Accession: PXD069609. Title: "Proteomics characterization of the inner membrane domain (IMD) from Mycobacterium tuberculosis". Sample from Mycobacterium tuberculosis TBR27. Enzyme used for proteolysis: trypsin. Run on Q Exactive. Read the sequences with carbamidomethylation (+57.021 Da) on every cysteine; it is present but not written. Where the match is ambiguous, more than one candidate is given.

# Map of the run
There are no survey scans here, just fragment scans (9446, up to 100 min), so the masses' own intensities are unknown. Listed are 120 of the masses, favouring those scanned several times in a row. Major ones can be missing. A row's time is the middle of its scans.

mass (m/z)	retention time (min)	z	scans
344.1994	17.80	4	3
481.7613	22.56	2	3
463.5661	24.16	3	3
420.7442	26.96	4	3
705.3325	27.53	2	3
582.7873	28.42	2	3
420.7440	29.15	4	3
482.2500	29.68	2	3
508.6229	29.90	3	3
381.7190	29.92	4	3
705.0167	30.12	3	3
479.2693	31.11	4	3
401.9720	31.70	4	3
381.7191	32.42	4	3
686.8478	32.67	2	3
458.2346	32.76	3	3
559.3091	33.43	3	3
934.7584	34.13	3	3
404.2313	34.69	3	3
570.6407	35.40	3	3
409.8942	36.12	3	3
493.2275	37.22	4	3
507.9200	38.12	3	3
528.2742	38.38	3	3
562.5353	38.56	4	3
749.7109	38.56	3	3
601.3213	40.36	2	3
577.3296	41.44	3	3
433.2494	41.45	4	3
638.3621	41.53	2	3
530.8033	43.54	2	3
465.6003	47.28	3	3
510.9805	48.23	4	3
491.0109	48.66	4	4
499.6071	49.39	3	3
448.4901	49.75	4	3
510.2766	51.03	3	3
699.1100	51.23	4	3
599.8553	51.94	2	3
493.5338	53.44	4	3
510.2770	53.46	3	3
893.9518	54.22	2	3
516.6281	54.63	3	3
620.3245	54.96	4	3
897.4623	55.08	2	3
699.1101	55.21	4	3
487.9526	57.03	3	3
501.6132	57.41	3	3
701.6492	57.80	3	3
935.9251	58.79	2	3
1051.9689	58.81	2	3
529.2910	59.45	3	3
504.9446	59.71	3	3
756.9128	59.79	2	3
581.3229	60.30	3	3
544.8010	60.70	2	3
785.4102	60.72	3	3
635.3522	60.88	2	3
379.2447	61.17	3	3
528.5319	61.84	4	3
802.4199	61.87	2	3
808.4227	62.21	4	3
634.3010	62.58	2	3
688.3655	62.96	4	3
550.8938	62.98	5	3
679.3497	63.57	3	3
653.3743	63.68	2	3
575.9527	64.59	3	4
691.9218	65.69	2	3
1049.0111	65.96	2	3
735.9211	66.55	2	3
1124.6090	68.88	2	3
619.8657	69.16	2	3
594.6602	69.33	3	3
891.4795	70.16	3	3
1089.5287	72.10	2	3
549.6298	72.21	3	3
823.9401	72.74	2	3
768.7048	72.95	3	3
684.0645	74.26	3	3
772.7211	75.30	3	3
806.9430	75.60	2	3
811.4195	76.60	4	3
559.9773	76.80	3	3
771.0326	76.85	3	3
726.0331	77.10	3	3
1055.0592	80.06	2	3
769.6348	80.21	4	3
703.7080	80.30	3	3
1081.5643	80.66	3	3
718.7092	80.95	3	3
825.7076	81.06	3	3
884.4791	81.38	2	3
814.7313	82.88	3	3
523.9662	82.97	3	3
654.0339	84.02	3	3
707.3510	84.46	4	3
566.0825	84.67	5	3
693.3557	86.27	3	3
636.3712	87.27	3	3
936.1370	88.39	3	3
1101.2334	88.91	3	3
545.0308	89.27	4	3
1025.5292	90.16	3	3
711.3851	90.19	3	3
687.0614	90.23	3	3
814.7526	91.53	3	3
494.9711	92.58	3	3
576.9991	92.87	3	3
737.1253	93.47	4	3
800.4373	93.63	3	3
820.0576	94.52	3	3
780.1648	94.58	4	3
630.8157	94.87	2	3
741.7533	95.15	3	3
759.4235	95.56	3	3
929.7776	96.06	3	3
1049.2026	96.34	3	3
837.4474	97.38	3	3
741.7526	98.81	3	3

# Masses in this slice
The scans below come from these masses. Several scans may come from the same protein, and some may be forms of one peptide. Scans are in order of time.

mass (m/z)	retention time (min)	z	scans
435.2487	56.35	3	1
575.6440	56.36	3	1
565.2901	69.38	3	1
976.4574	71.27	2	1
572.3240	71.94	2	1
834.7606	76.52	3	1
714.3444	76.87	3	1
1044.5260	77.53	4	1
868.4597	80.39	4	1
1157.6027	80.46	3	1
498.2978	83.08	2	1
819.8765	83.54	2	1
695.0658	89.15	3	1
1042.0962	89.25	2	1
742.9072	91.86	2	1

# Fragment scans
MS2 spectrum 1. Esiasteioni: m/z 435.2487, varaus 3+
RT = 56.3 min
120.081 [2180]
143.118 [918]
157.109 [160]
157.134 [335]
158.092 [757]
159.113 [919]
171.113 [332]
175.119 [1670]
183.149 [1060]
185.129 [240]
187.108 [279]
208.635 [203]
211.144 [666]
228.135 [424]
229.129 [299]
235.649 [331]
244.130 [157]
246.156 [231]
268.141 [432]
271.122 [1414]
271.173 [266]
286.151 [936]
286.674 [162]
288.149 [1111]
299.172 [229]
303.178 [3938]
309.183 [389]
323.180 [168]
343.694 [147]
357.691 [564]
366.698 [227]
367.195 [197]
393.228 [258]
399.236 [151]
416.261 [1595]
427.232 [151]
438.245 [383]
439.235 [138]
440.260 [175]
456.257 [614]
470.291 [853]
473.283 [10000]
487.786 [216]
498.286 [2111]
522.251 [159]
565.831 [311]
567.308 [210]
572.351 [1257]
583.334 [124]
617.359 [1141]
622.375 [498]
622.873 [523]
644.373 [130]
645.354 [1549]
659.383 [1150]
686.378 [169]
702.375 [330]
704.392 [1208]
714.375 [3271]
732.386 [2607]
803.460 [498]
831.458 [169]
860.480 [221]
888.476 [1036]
Peptide: MRPLFSVGLGAR
How sure: 99%
From: Epimerase family protein Rv2216 (Rv2216, P9WGP7)
Peak labels: 120.081 Imm-F | 143.118 int GL-CO | 157.109 y1-H2O+ | 158.092 y1-NH3+ | 159.113 int SV-CO | 171.113 int GL | 175.119 y1+ | 183.149 int PL-CO | 187.108 int SV | 208.635 y4++ | 211.144 int PL | 228.135 int GLG | 229.129 y2-NH3+ | 244.130 int SVG | 246.156 y2+ | 271.122 b2-NH3+ | 286.151 y3-NH3+ | 288.149 b2+ | 299.172 int GLGA | 303.178 y3+ | 323.180 b5++ | 357.691 b6-H2O++ | 366.698 b6++ | 367.195 b3-H2O+ | 399.236 y4-NH3+ | 416.261 y4+ | 456.257 y5-NH3+ | 470.291 a4+ | 473.283 y5+ | 498.286 b4+ | 572.351 y6+ | 617.359 a5+ | 645.354 b5+ | 659.383 y7+ | 704.392 a6+ | 714.375 b6-H2O+ | 732.386 b6+ | 803.460 a7+ | 831.458 b7+ | 860.480 a8+ | 888.476 b8+

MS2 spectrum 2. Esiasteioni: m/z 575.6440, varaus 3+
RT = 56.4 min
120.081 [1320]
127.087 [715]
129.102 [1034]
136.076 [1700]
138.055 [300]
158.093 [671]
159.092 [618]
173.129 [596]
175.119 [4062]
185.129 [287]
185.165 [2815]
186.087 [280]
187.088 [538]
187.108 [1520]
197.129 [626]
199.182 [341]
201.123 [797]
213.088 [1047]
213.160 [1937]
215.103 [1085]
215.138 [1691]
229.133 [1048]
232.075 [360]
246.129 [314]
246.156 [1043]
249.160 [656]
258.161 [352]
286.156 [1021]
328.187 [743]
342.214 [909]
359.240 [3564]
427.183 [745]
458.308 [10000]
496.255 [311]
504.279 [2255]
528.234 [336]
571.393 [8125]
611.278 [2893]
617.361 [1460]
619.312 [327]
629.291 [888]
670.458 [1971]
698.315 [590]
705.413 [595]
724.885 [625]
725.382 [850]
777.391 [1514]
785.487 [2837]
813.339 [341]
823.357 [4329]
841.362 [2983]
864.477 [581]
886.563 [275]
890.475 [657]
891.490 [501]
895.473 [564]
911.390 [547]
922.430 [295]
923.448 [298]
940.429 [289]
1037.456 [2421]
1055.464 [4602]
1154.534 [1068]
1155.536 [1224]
Peptide: ELDRDPDVDVIVLAR
How sure: 99%
From: Exodeoxyribonuclease 7 large subunit (xseA, P9WF31)
Peak labels: 158.093 y1-NH3+ | 175.119 y1+ | 185.129 int LA | 185.165 int VI-CO | 187.108 int DV-CO | 213.088 int DP | 213.160 int VI | 215.103 int DV | 215.138 a2+ | 229.133 y2-NH3+ | 246.156 y2+ | 328.187 int DVI | 342.214 y3-NH3+ | 359.240 y3+ | 427.183 int DPDV | 458.308 y4+ | 496.255 b4-H2O+ | 528.234 b9++ | 571.393 y5+ | 611.278 b5-H2O+ | 629.291 b5+ | 670.458 y6+ | 785.487 y7+ | 823.357 b7-H2O+ | 841.362 b7+ | 922.430 b8-H2O+ | 923.448 b8-H2O+ 13C | 940.429 b8+ | 1037.456 b9-H2O+ | 1055.464 b9+ | 1154.534 b10+ | 1155.536 b10+ 13C

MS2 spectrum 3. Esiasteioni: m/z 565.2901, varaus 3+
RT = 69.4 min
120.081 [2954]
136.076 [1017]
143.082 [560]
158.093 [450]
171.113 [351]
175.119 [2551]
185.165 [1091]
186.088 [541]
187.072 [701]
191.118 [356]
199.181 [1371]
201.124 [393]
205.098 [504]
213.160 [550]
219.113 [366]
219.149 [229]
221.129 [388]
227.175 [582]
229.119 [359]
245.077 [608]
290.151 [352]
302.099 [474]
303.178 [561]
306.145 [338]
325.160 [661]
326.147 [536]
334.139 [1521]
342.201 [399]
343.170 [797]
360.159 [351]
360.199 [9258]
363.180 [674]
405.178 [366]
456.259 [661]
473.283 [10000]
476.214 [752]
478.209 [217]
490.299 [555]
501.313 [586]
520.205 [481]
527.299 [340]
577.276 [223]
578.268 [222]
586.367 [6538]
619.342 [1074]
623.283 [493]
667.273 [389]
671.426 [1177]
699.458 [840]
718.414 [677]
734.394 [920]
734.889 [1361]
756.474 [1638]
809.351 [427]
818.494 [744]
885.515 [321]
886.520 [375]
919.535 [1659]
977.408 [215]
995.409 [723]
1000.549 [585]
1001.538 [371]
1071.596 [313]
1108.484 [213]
Peptide: AAFGEFADEGLLIGQR
How sure: 99%
From: Epimerase family protein Rv2216 (Rv2216, P9WGP7)
Peak labels: 120.081 Imm-F | 143.082 b2+ | 158.093 y1-NH3+ | 171.113 int GL | 175.119 y1+ | 186.088 int GQ | 187.072 int GE | 191.118 int AF-CO | 199.181 int LL-CO | 205.098 int FG | 219.113 int AF | 227.175 int LL | 245.077 int DE | 290.151 b3+ | 302.099 int DEG | 303.178 y2+ | 334.139 int FGE | 343.170 y3-NH3+ | 360.199 y3+ | 405.178 int AFGE | 456.259 y4-NH3+ | 473.283 y4+ | 476.214 b5+ | 586.367 y5+ | 623.283 b6+ | 699.458 y6+ | 756.474 y7+ | 809.351 b8+ | 885.515 y8+ | 977.408 b10-H2O+ | 995.409 b10+ | 1000.549 y9+ | 1001.538 y9+ 13C

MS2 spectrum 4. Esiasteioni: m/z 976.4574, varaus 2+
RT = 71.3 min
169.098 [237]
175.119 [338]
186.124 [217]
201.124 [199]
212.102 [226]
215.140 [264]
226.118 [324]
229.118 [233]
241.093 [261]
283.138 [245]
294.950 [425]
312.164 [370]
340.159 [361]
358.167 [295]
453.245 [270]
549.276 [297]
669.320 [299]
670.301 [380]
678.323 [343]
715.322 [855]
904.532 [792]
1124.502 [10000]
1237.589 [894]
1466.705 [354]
Peptide: GGGSVEDLLPFSDETLCR
How sure: 90%
From: Exodeoxyribonuclease 7 large subunit (xseA, P9WF31)
Peak labels: 175.119 y1+ | 201.124 int VE-CO | 215.140 int TL | 229.118 int VE | 241.093 b4-H2O+ | 340.159 b5-H2O+ | 358.167 b5+ | 549.276 y4+ | 678.323 y5+ | 715.322 b8+ | 1124.502 y9+ | 1237.589 y10+

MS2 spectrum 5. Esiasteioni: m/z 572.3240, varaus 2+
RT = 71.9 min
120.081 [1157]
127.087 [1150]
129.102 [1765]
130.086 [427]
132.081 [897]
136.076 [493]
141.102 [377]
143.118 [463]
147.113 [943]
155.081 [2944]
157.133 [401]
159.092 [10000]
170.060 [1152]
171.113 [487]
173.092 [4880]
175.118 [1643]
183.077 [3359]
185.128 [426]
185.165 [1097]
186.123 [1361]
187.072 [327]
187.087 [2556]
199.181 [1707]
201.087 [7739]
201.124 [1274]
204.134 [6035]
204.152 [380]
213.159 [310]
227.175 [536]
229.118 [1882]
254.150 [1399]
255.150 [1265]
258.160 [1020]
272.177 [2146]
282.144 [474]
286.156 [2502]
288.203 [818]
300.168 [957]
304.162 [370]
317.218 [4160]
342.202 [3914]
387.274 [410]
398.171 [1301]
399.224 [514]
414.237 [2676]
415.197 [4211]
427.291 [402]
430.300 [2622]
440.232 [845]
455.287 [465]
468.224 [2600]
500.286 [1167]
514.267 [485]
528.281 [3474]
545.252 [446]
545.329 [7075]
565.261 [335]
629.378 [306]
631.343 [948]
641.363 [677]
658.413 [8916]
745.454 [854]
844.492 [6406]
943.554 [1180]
Peptide: EAVWIDLIGK
How sure: 99%
From: Transcriptional repressor Mce3R (mce3R, P95251)
Peak labels: 129.102 y1-H2O+ | 130.086 y1-NH3+ | 143.118 int AV-CO | 147.113 y1+ | 159.092 Imm-W | 171.113 int AV | 173.092 a2+ | 183.077 b2-H2O+ | 186.123 y2-H2O+ | 199.181 int LI-CO | 201.087 b2+ | 201.124 int ID-CO | 204.134 y2+ | 227.175 int LI | 229.118 int ID | 258.160 int VW-CO | 272.177 int WI-CO | 282.144 b3-H2O+ | 286.156 int VW | 300.168 int WI | 317.218 y3+ | 342.202 int IDL | 399.224 int DLIG | 414.237 y7-NH3++ | 415.197 int WID | 430.300 y4+ | 455.287 int IDLI | 468.224 b4-H2O+ | 514.267 int VWID | 528.281 int WIDL | 545.329 y5+ | 658.413 y6+ | 844.492 y7+ | 943.554 y8+

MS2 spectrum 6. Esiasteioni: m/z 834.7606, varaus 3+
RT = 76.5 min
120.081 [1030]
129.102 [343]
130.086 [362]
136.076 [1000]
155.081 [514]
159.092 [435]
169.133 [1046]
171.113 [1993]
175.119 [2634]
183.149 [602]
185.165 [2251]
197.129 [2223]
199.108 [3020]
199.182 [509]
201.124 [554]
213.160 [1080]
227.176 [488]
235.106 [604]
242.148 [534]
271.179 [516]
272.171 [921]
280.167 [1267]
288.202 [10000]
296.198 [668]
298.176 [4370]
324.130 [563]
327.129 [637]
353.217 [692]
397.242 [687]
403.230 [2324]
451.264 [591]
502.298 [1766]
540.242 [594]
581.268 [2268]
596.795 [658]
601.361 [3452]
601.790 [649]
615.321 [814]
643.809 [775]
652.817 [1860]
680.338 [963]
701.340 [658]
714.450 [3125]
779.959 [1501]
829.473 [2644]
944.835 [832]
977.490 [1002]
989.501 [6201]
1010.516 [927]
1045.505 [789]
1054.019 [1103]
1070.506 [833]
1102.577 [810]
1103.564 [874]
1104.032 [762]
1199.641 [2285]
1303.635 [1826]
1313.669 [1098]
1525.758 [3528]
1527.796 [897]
Peptide: TPVVSAVGHEPDNPLCDLVVDLR
How sure: 99%
From: Exodeoxyribonuclease 7 large subunit (xseA, P9WF31)
Peak labels: 169.133 int PV-CO | 171.113 a2+ | 175.119 y1+ | 185.165 int LV-CO | 197.129 int PV | 199.108 b2+ | 213.160 int LV | 271.179 y2-NH3+ | 280.167 b3-H2O+ | 288.202 y2+ | 296.198 int PVV | 298.176 b3+ | 324.130 int GHE | 327.129 int PDN | 397.242 b4+ | 403.230 y3+ | 502.298 y4+ | 601.361 y5+ | 643.809 b13-NH3++ | 714.450 y6+ | 829.473 y7+ | 977.490 b10+ | 989.501 y8+ | 1102.577 y9+ | 1103.564 y9+ 13C | 1199.641 y10+ | 1303.635 b13+ | 1313.669 y11+ | 1525.758 y13+

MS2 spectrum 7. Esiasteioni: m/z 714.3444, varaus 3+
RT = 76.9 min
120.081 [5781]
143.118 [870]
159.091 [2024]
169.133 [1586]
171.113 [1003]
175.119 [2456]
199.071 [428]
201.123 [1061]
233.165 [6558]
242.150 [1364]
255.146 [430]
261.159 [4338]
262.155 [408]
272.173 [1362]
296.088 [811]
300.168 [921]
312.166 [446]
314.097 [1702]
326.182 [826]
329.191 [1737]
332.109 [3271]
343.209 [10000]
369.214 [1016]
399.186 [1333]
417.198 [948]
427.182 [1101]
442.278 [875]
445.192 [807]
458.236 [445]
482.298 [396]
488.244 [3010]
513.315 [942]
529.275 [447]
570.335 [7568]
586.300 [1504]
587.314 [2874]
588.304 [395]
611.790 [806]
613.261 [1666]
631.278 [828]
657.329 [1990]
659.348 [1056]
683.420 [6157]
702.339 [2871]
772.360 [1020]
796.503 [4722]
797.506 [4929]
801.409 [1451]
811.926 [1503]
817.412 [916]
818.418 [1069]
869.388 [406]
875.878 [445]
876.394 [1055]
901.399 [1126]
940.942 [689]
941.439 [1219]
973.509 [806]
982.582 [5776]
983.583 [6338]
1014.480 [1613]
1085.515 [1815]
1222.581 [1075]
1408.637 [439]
Peptide: LFLQCAWHALEDAGADPAR
How sure: 99%
From: Phenolphthiocerol/phthiocerol polyketide synthase subunit E (ppsE, P9WQE1)
Peak labels: 120.081 Imm-F | 159.091 Imm-W | 175.119 y1+ | 233.165 a2+ | 261.159 b2+ | 326.182 y3-NH3+ | 343.209 y3+ | 458.236 y4+ | 529.275 y5+ | 586.300 y6+ | 611.790 y12++ | 657.329 y7+ | 772.360 y8+ | 875.878 y16-NH3++ | 901.399 y9+ | 940.942 y17++ | 941.439 y17++ 13C | 1014.480 y10+ | 1085.515 y11+ | 1222.581 y12+ | 1408.637 y13+
Probably mixed in: ESDIWLLGAIGPR, 2+, precursor 713.89. Ions: 272.173 y2+ | 329.191 y3+ | 332.109 b3+ | 442.278 y4+ | 445.192 b4+ | 513.315 y5+ | 570.335 y6+ | 631.278 b5+ | 683.420 y7+ | 796.503 y8+ | 982.582 y9+

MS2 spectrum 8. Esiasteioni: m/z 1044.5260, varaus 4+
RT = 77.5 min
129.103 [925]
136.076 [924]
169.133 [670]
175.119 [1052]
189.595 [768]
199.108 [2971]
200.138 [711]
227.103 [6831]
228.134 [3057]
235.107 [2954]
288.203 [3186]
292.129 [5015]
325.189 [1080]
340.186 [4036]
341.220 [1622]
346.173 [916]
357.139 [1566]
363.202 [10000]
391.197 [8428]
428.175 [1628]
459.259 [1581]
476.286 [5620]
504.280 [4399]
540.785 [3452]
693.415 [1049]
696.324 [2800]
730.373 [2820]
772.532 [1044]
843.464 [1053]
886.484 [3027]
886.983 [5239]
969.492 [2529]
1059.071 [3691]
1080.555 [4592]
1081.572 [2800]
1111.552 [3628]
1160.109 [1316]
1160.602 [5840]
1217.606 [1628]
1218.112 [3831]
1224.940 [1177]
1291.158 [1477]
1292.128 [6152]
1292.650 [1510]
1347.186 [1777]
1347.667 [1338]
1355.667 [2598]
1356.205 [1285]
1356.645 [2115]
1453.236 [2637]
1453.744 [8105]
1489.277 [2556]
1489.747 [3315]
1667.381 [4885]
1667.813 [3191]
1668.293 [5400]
Peptide: YAGVIPELPSGDAPVQFDSDMTLPVREPIPGMGHAIELR
How sure: 90%
From: Phenolphthiocerol/phthiocerol polyketide synthase subunit E (ppsE, P9WQE1)
Peak labels: 136.076 Imm-Y | 175.119 y1+ | 228.134 int AGV | 235.107 b2+ | 288.203 y2+ | 292.129 b3+ | 325.189 int PVQ | 340.186 int IPE | 341.220 int AGVI | 346.173 int MTL | 357.139 int PSGD | 363.202 a4+ | 391.197 b4+ | 428.175 int PSGDA | 476.286 a5+ | 504.280 b5+ | 540.785 y10++ | 730.373 b7+ | 843.464 b8+ | 886.484 y16++ | 886.983 y16++ 13C | 1059.071 y19++ | 1080.555 y10+ | 1081.572 y10+ 13C | 1111.552 y31+++ | 1160.109 y21++ | 1217.606 y22++ | 1218.112 y22++ 13C | 1291.158 y23++ | 1453.236 y26++ | 1453.744 y26++ 13C

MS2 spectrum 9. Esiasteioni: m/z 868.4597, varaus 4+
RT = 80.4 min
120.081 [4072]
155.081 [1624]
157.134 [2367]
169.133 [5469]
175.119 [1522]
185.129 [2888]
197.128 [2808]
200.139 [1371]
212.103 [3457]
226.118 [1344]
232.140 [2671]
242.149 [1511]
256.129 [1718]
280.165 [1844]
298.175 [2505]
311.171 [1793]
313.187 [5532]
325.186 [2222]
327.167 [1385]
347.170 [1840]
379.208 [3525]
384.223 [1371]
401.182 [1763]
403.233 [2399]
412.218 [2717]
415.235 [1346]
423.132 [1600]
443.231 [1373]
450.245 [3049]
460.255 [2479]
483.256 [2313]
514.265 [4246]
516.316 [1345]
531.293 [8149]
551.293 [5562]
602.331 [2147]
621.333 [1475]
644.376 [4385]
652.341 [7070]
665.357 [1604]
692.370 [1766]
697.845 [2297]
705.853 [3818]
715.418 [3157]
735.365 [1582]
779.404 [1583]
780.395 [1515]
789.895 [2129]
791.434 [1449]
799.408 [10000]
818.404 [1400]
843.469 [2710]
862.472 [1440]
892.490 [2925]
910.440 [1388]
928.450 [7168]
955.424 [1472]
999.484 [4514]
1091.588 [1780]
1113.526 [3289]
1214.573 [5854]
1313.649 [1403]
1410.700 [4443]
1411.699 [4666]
Peptide: ALQFAIAQPNLSGPVNLTGPAPVTNAEFTTAFGR
How sure: 99%
From: Epimerase family protein Rv2216 (Rv2216, P9WGP7)
Peak labels: 120.081 Imm-F | 155.081 int GP | 157.134 a2+ | 169.133 int PV-CO | 175.119 y1+ | 185.129 b2+ | 197.128 int PV | 212.103 int PN | 226.118 int QP | 232.140 y2+ | 242.149 int LQ | 256.129 int TGP | 280.165 int PVT-H2O | 298.175 int PVT | 311.171 int PVN | 313.187 b3+ | 325.186 int PNL | 327.167 int TGPA | 347.170 int QFA | 379.208 y3+ | 384.223 int AIAQ | 403.233 int FAIA | 412.218 int PNLS | 443.231 b4-NH3+ | 450.245 y4+ | 460.255 b4+ | 483.256 int PVTNA | 514.265 b5-NH3+ | 531.293 b5+ | 551.293 y5+ | 644.376 b6+ | 652.341 y6+ | 705.853 y13++ | 715.418 b7+ | 789.895 y15++ | 799.408 y7+ | 818.404 y16++ | 843.469 b8+ | 910.440 y8-H2O+ | 928.450 y8+ | 999.484 y9+ | 1113.526 y10+ | 1214.573 y11+ | 1313.649 y12+ | 1410.700 y13+ | 1411.699 y13+ 13C

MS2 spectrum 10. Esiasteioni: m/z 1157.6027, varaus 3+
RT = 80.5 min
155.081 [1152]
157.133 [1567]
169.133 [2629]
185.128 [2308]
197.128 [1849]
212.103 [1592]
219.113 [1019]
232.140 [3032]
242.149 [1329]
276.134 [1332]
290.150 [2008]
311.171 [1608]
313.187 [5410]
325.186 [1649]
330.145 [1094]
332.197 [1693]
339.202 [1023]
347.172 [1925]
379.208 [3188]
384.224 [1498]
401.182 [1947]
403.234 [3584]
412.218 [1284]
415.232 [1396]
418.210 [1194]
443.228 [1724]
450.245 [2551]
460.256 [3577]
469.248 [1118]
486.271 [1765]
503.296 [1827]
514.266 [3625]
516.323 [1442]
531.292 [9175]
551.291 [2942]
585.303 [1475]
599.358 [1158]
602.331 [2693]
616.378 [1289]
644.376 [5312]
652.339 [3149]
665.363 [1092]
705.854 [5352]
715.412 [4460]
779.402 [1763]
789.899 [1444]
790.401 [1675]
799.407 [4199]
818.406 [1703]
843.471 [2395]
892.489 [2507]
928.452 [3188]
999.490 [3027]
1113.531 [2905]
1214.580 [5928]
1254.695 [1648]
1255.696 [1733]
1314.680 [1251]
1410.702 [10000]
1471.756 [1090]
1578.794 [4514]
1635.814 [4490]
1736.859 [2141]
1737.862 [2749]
Same neutral mass as scan 9, in a different charge state and at about the same time. Recurring here: that scan's y8+, y9+, y10+, y11+, y13+, y13++, y15++ and y16++.
Peptide: ALQFAIAQPNLSGPVNLTGPAPVTNAEFTTAFGR
How sure: 99%
From: Epimerase family protein Rv2216 (Rv2216, P9WGP7)
Peak labels: 155.081 int GP | 157.133 a2+ | 169.133 int PV-CO | 185.128 b2+ | 197.128 int PV | 212.103 int PN | 219.113 int FA | 232.140 y2+ | 242.149 int LQ | 276.134 int QF | 311.171 int PVN | 313.187 b3+ | 325.186 int PNL | 332.197 int FAI | 347.172 int QFA | 379.208 y3+ | 384.224 int AIAQ | 403.234 int FAIA | 412.218 int PNLS | 443.228 b4-NH3+ | 450.245 y4+ | 460.256 b4+ | 503.296 a5+ | 514.266 b5-NH3+ | 531.292 b5+ | 551.291 y5+ | 616.378 a6+ | 644.376 b6+ | 652.339 y6+ | 705.854 y13++ | 715.412 b7+ | 789.899 y15++ | 790.401 y15++ 13C | 799.407 y7+ | 818.406 y16++ | 843.471 b8+ | 928.452 y8+ | 999.490 y9+ | 1113.531 y10+ | 1214.580 y11+ | 1314.680 y26++ | 1410.702 y13+ | 1578.794 y15+ | 1635.814 y16+ | 1736.859 y17+ | 1737.862 y17+ 13C

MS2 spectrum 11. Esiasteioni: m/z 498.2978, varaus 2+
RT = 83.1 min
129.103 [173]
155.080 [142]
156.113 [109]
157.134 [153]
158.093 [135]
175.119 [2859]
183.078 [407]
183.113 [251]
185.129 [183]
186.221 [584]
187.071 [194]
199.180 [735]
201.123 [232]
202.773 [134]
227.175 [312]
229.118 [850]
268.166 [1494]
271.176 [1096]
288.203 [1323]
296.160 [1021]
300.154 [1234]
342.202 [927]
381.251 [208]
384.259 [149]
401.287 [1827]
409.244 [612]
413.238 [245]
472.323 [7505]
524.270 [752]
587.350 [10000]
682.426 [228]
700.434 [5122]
Peptide: (-17.03)-QAILDALIR
How sure: 99%
From: Transcriptional repressor Mce3R (mce3R, P95251)
Peak labels: 155.080 a2+ | 157.134 int AI-CO | 158.093 y1-NH3+ | 175.119 y1+ | 183.078 b2+ | 185.129 int AI | 187.071 int DA | 199.180 int IL-CO | 201.123 int LD-CO | 227.175 int IL | 229.118 int LD | 268.166 a3+ | 271.176 y2-NH3+ | 288.203 y2+ | 296.160 b3+ | 300.154 int LDA | 342.202 int ILD | 381.251 a4+ | 384.259 y3-NH3+ | 401.287 y3+ | 409.244 b4+ | 413.238 int AILD | 472.323 y4+ | 524.270 b5+ | 587.350 y5+ | 682.426 y6-H2O+ | 700.434 y6+

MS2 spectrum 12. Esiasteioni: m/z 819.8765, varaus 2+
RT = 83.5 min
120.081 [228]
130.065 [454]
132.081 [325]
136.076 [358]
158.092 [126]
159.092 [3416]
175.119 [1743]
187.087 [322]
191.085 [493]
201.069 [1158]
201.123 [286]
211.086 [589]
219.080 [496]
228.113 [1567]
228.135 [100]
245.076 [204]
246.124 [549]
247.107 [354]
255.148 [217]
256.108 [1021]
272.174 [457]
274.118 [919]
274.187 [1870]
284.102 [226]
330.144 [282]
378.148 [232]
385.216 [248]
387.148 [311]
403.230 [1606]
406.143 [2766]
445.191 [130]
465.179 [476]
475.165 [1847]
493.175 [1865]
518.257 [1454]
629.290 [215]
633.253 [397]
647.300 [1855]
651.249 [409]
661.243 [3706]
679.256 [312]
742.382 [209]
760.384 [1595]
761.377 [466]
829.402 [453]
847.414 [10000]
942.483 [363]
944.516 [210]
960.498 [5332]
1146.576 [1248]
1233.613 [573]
Peptide: (-17.03)-QYMSWISLEDEVR
How sure: 99%
From: Epimerase family protein Rv2216 (Rv2216, P9WGP7)
Peak labels: 136.076 Imm-Y | 158.092 y1-NH3+ | 159.092 Imm-W | 175.119 y1+ | 191.085 int MS-CO | 201.069 int MS-H2O | 201.123 int IS | 219.080 int MS | 245.076 int ED | 246.124 int SW-CO | 247.107 a2+ | 256.108 int SW-H2O | 274.118 int SW | 274.187 y2+ | 378.148 a3+ | 385.216 y3-H2O+ | 403.230 y3+ | 406.143 b3+ | 445.191 int SLED | 465.179 a4+ | 475.165 b4-H2O+ | 493.175 b4+ | 518.257 y4+ | 629.290 y5-H2O+ | 647.300 y5+ | 651.249 a5+ | 661.243 b5-H2O+ | 679.256 b5+ | 760.384 y6+ | 761.377 y6+ 13C | 829.402 y7-H2O+ | 847.414 y7+ | 942.483 y8-H2O+ | 960.498 y8+ | 1146.576 y9+ | 1233.613 y10+

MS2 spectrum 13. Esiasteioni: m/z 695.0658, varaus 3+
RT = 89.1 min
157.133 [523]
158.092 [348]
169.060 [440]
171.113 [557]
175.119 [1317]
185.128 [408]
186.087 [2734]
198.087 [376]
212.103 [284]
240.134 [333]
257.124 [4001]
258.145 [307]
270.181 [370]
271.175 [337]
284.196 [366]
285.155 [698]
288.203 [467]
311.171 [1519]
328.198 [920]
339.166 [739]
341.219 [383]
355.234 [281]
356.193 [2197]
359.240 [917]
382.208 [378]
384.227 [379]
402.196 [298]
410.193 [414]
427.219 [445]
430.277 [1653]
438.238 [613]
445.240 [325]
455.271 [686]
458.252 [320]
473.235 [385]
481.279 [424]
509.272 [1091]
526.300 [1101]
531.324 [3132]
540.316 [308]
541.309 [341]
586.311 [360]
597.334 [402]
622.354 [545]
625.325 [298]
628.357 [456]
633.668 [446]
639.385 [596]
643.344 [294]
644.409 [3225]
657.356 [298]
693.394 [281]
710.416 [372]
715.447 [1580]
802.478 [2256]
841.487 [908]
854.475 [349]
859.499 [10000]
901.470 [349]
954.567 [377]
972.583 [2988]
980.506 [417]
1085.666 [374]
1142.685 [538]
Peptide: ANAVVAIAGSSGLIGSALTAALR
How sure: 99%
From: Epimerase family protein Rv2216 (Rv2216, P9WGP7)
Peak labels: 157.133 int AI-CO | 158.092 a2+ | 169.060 b2-NH3+ | 171.113 int AV | 175.119 y1+ | 185.128 int AI | 186.087 b2+ | 240.134 int SGL-H2O | 257.124 b3+ | 258.145 int SGL | 270.181 int AVV | 271.175 y2-NH3+ | 284.196 int VAI | 285.155 int NAV | 288.203 y2+ | 328.198 a4+ | 339.166 b4-NH3+ | 341.219 int AVVA | 355.234 int VAIA | 356.193 b4+ | 359.240 y3+ | 384.227 int NAVV | 430.277 y4+ | 438.238 b5-NH3+ | 509.272 b6-NH3+ | 526.300 b6+ | 531.324 y5+ | 622.354 b7-NH3+ | 639.385 b7+ | 644.409 y6+ | 693.394 b8-NH3+ | 710.416 b8+ | 715.447 y7+ | 802.478 y8+ | 841.487 y9-H2O+ | 854.475 b10+ | 859.499 y9+ | 954.567 y10-H2O+ | 972.583 y10+ | 980.506 b12-H2O+ | 1085.666 y11+ | 1142.685 y12+

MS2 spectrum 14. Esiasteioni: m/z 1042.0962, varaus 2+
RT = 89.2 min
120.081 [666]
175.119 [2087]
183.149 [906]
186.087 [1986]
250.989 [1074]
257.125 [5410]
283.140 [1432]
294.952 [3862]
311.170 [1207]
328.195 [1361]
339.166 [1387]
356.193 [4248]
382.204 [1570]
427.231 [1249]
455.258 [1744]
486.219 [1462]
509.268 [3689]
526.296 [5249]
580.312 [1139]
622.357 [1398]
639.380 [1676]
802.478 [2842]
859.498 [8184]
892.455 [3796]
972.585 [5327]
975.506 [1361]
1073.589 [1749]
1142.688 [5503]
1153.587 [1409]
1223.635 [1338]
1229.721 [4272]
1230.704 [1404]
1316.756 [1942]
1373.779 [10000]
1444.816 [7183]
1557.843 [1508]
The same neutral mass as scan 13, in a different charge state and at about the same time. The peaks in common include scan 13's b4+, b6+, b7+, y1+, y8+, y9+, y10+ and y12+.
Peptide: ANAVVAIAGSSGLIGSALTAALR
How sure: 99%
From: Epimerase family protein Rv2216 (Rv2216, P9WGP7)
Peak labels: 175.119 y1+ | 186.087 b2+ | 257.125 b3+ | 328.195 a4+ | 339.166 b4-NH3+ | 356.193 b4+ | 455.258 b5+ | 509.268 b6-NH3+ | 526.296 b6+ | 622.357 b7-NH3+ | 639.380 b7+ | 802.478 y8+ | 859.498 y9+ | 972.585 y10+ | 1142.688 y12+ | 1229.721 y13+ | 1316.756 y14+ | 1373.779 y15+ | 1444.816 y16+

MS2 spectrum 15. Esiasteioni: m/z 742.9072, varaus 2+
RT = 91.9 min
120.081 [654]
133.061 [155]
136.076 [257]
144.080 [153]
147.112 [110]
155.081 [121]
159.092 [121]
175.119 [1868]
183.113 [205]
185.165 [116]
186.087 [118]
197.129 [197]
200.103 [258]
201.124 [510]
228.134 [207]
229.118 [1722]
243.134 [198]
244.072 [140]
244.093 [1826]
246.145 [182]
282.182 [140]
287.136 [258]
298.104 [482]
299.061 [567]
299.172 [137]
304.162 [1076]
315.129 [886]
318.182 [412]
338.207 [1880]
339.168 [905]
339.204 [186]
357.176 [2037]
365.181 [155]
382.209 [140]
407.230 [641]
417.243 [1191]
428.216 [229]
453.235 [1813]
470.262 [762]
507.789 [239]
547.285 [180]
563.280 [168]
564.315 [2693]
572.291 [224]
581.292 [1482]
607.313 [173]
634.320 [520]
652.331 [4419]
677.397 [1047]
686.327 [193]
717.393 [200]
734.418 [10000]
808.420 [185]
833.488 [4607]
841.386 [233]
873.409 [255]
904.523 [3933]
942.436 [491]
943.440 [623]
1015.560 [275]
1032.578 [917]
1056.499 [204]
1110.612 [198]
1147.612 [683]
Peptide: (-17.03)-QILDQAVGLFIER
How sure: 99%
From: Transcriptional repressor Mce3R (mce3R, P95251)
Peak labels: 120.081 Imm-F | 175.119 y1+ | 197.129 a2+ | 200.103 int QA | 201.124 int LD-CO | 228.134 int AVG | 229.118 int LD | 243.134 int IE | 244.093 int DQ | 287.136 y2-NH3+ | 299.172 int QAV | 304.162 y2+ | 315.129 int DQA | 318.182 int GLF | 338.207 b3+ | 357.176 int LDQ | 417.243 y3+ | 428.216 int LDQA | 453.235 b4+ | 470.262 int ILDQ | 507.789 y9-H2O++ | 547.285 y4-NH3+ | 563.280 b5-H2O+ | 564.315 y4+ | 581.292 b5+ | 634.320 b6-H2O+ | 652.331 b6+ | 677.397 y5+ | 717.393 y6-NH3+ | 734.418 y6+ | 808.420 b8+ | 833.488 y7+ | 904.523 y8+ | 1015.560 y9-NH3+ | 1032.578 y9+ | 1147.612 y10+

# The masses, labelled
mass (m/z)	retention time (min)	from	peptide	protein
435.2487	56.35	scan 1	MRPLFSVGLGAR	Rv2216
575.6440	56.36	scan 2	ELDRDPDVDVIVLAR	xseA
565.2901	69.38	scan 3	AAFGEFADEGLLIGQR	Rv2216
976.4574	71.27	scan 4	GGGSVEDLLPFSDETLCR	xseA
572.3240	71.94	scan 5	EAVWIDLIGK	mce3R
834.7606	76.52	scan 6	TPVVSAVGHEPDNPLCDLVVDLR	xseA
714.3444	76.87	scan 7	LFLQCAWHALEDAGADPAR	ppsE
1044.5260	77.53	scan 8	YAGVIPELPSGDAPVQFDSDMTLPVREPIPGMGHAIELR	ppsE
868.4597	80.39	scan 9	ALQFAIAQPNLSGPVNLTGPAPVTNAEFTTAFGR	Rv2216
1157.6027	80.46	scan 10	ALQFAIAQPNLSGPVNLTGPAPVTNAEFTTAFGR	Rv2216
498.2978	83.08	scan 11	(-17.03)-QAILDALIR	mce3R
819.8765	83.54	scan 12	(-17.03)-QYMSWISLEDEVR	Rv2216
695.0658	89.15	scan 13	ANAVVAIAGSSGLIGSALTAALR	Rv2216
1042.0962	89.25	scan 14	ANAVVAIAGSSGLIGSALTAALR	Rv2216
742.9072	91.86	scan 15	(-17.03)-QILDQAVGLFIER	mce3R

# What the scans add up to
- Scans 1, 3, 9, 10, 12, 13 and 14: 5 peptides of Epimerase family protein Rv2216 (Rv2216, P9WGP7). These scans cover residues 2-24, 176-187, 193-239 and 256-271 of its 301 residues.
- Scans 2, 4 and 6: 3 peptides of Exodeoxyribonuclease 7 large subunit (xseA, P9WF31). These scans cover residues 193-225 and 232-254 of its 415 residues.
- Scans 5, 11 and 15: 3 peptides of Transcriptional repressor Mce3R (mce3R, P95251). These scans cover residues 18-30, 263-271 and 339-348 of its 406 residues.
- Scans 7 and 8: 2 peptides of Phenolphthiocerol/phthiocerol polyketide synthase subunit E (ppsE, P9WQE1). These scans cover residues 94-112 and 1377-1415 of its 1488 residues.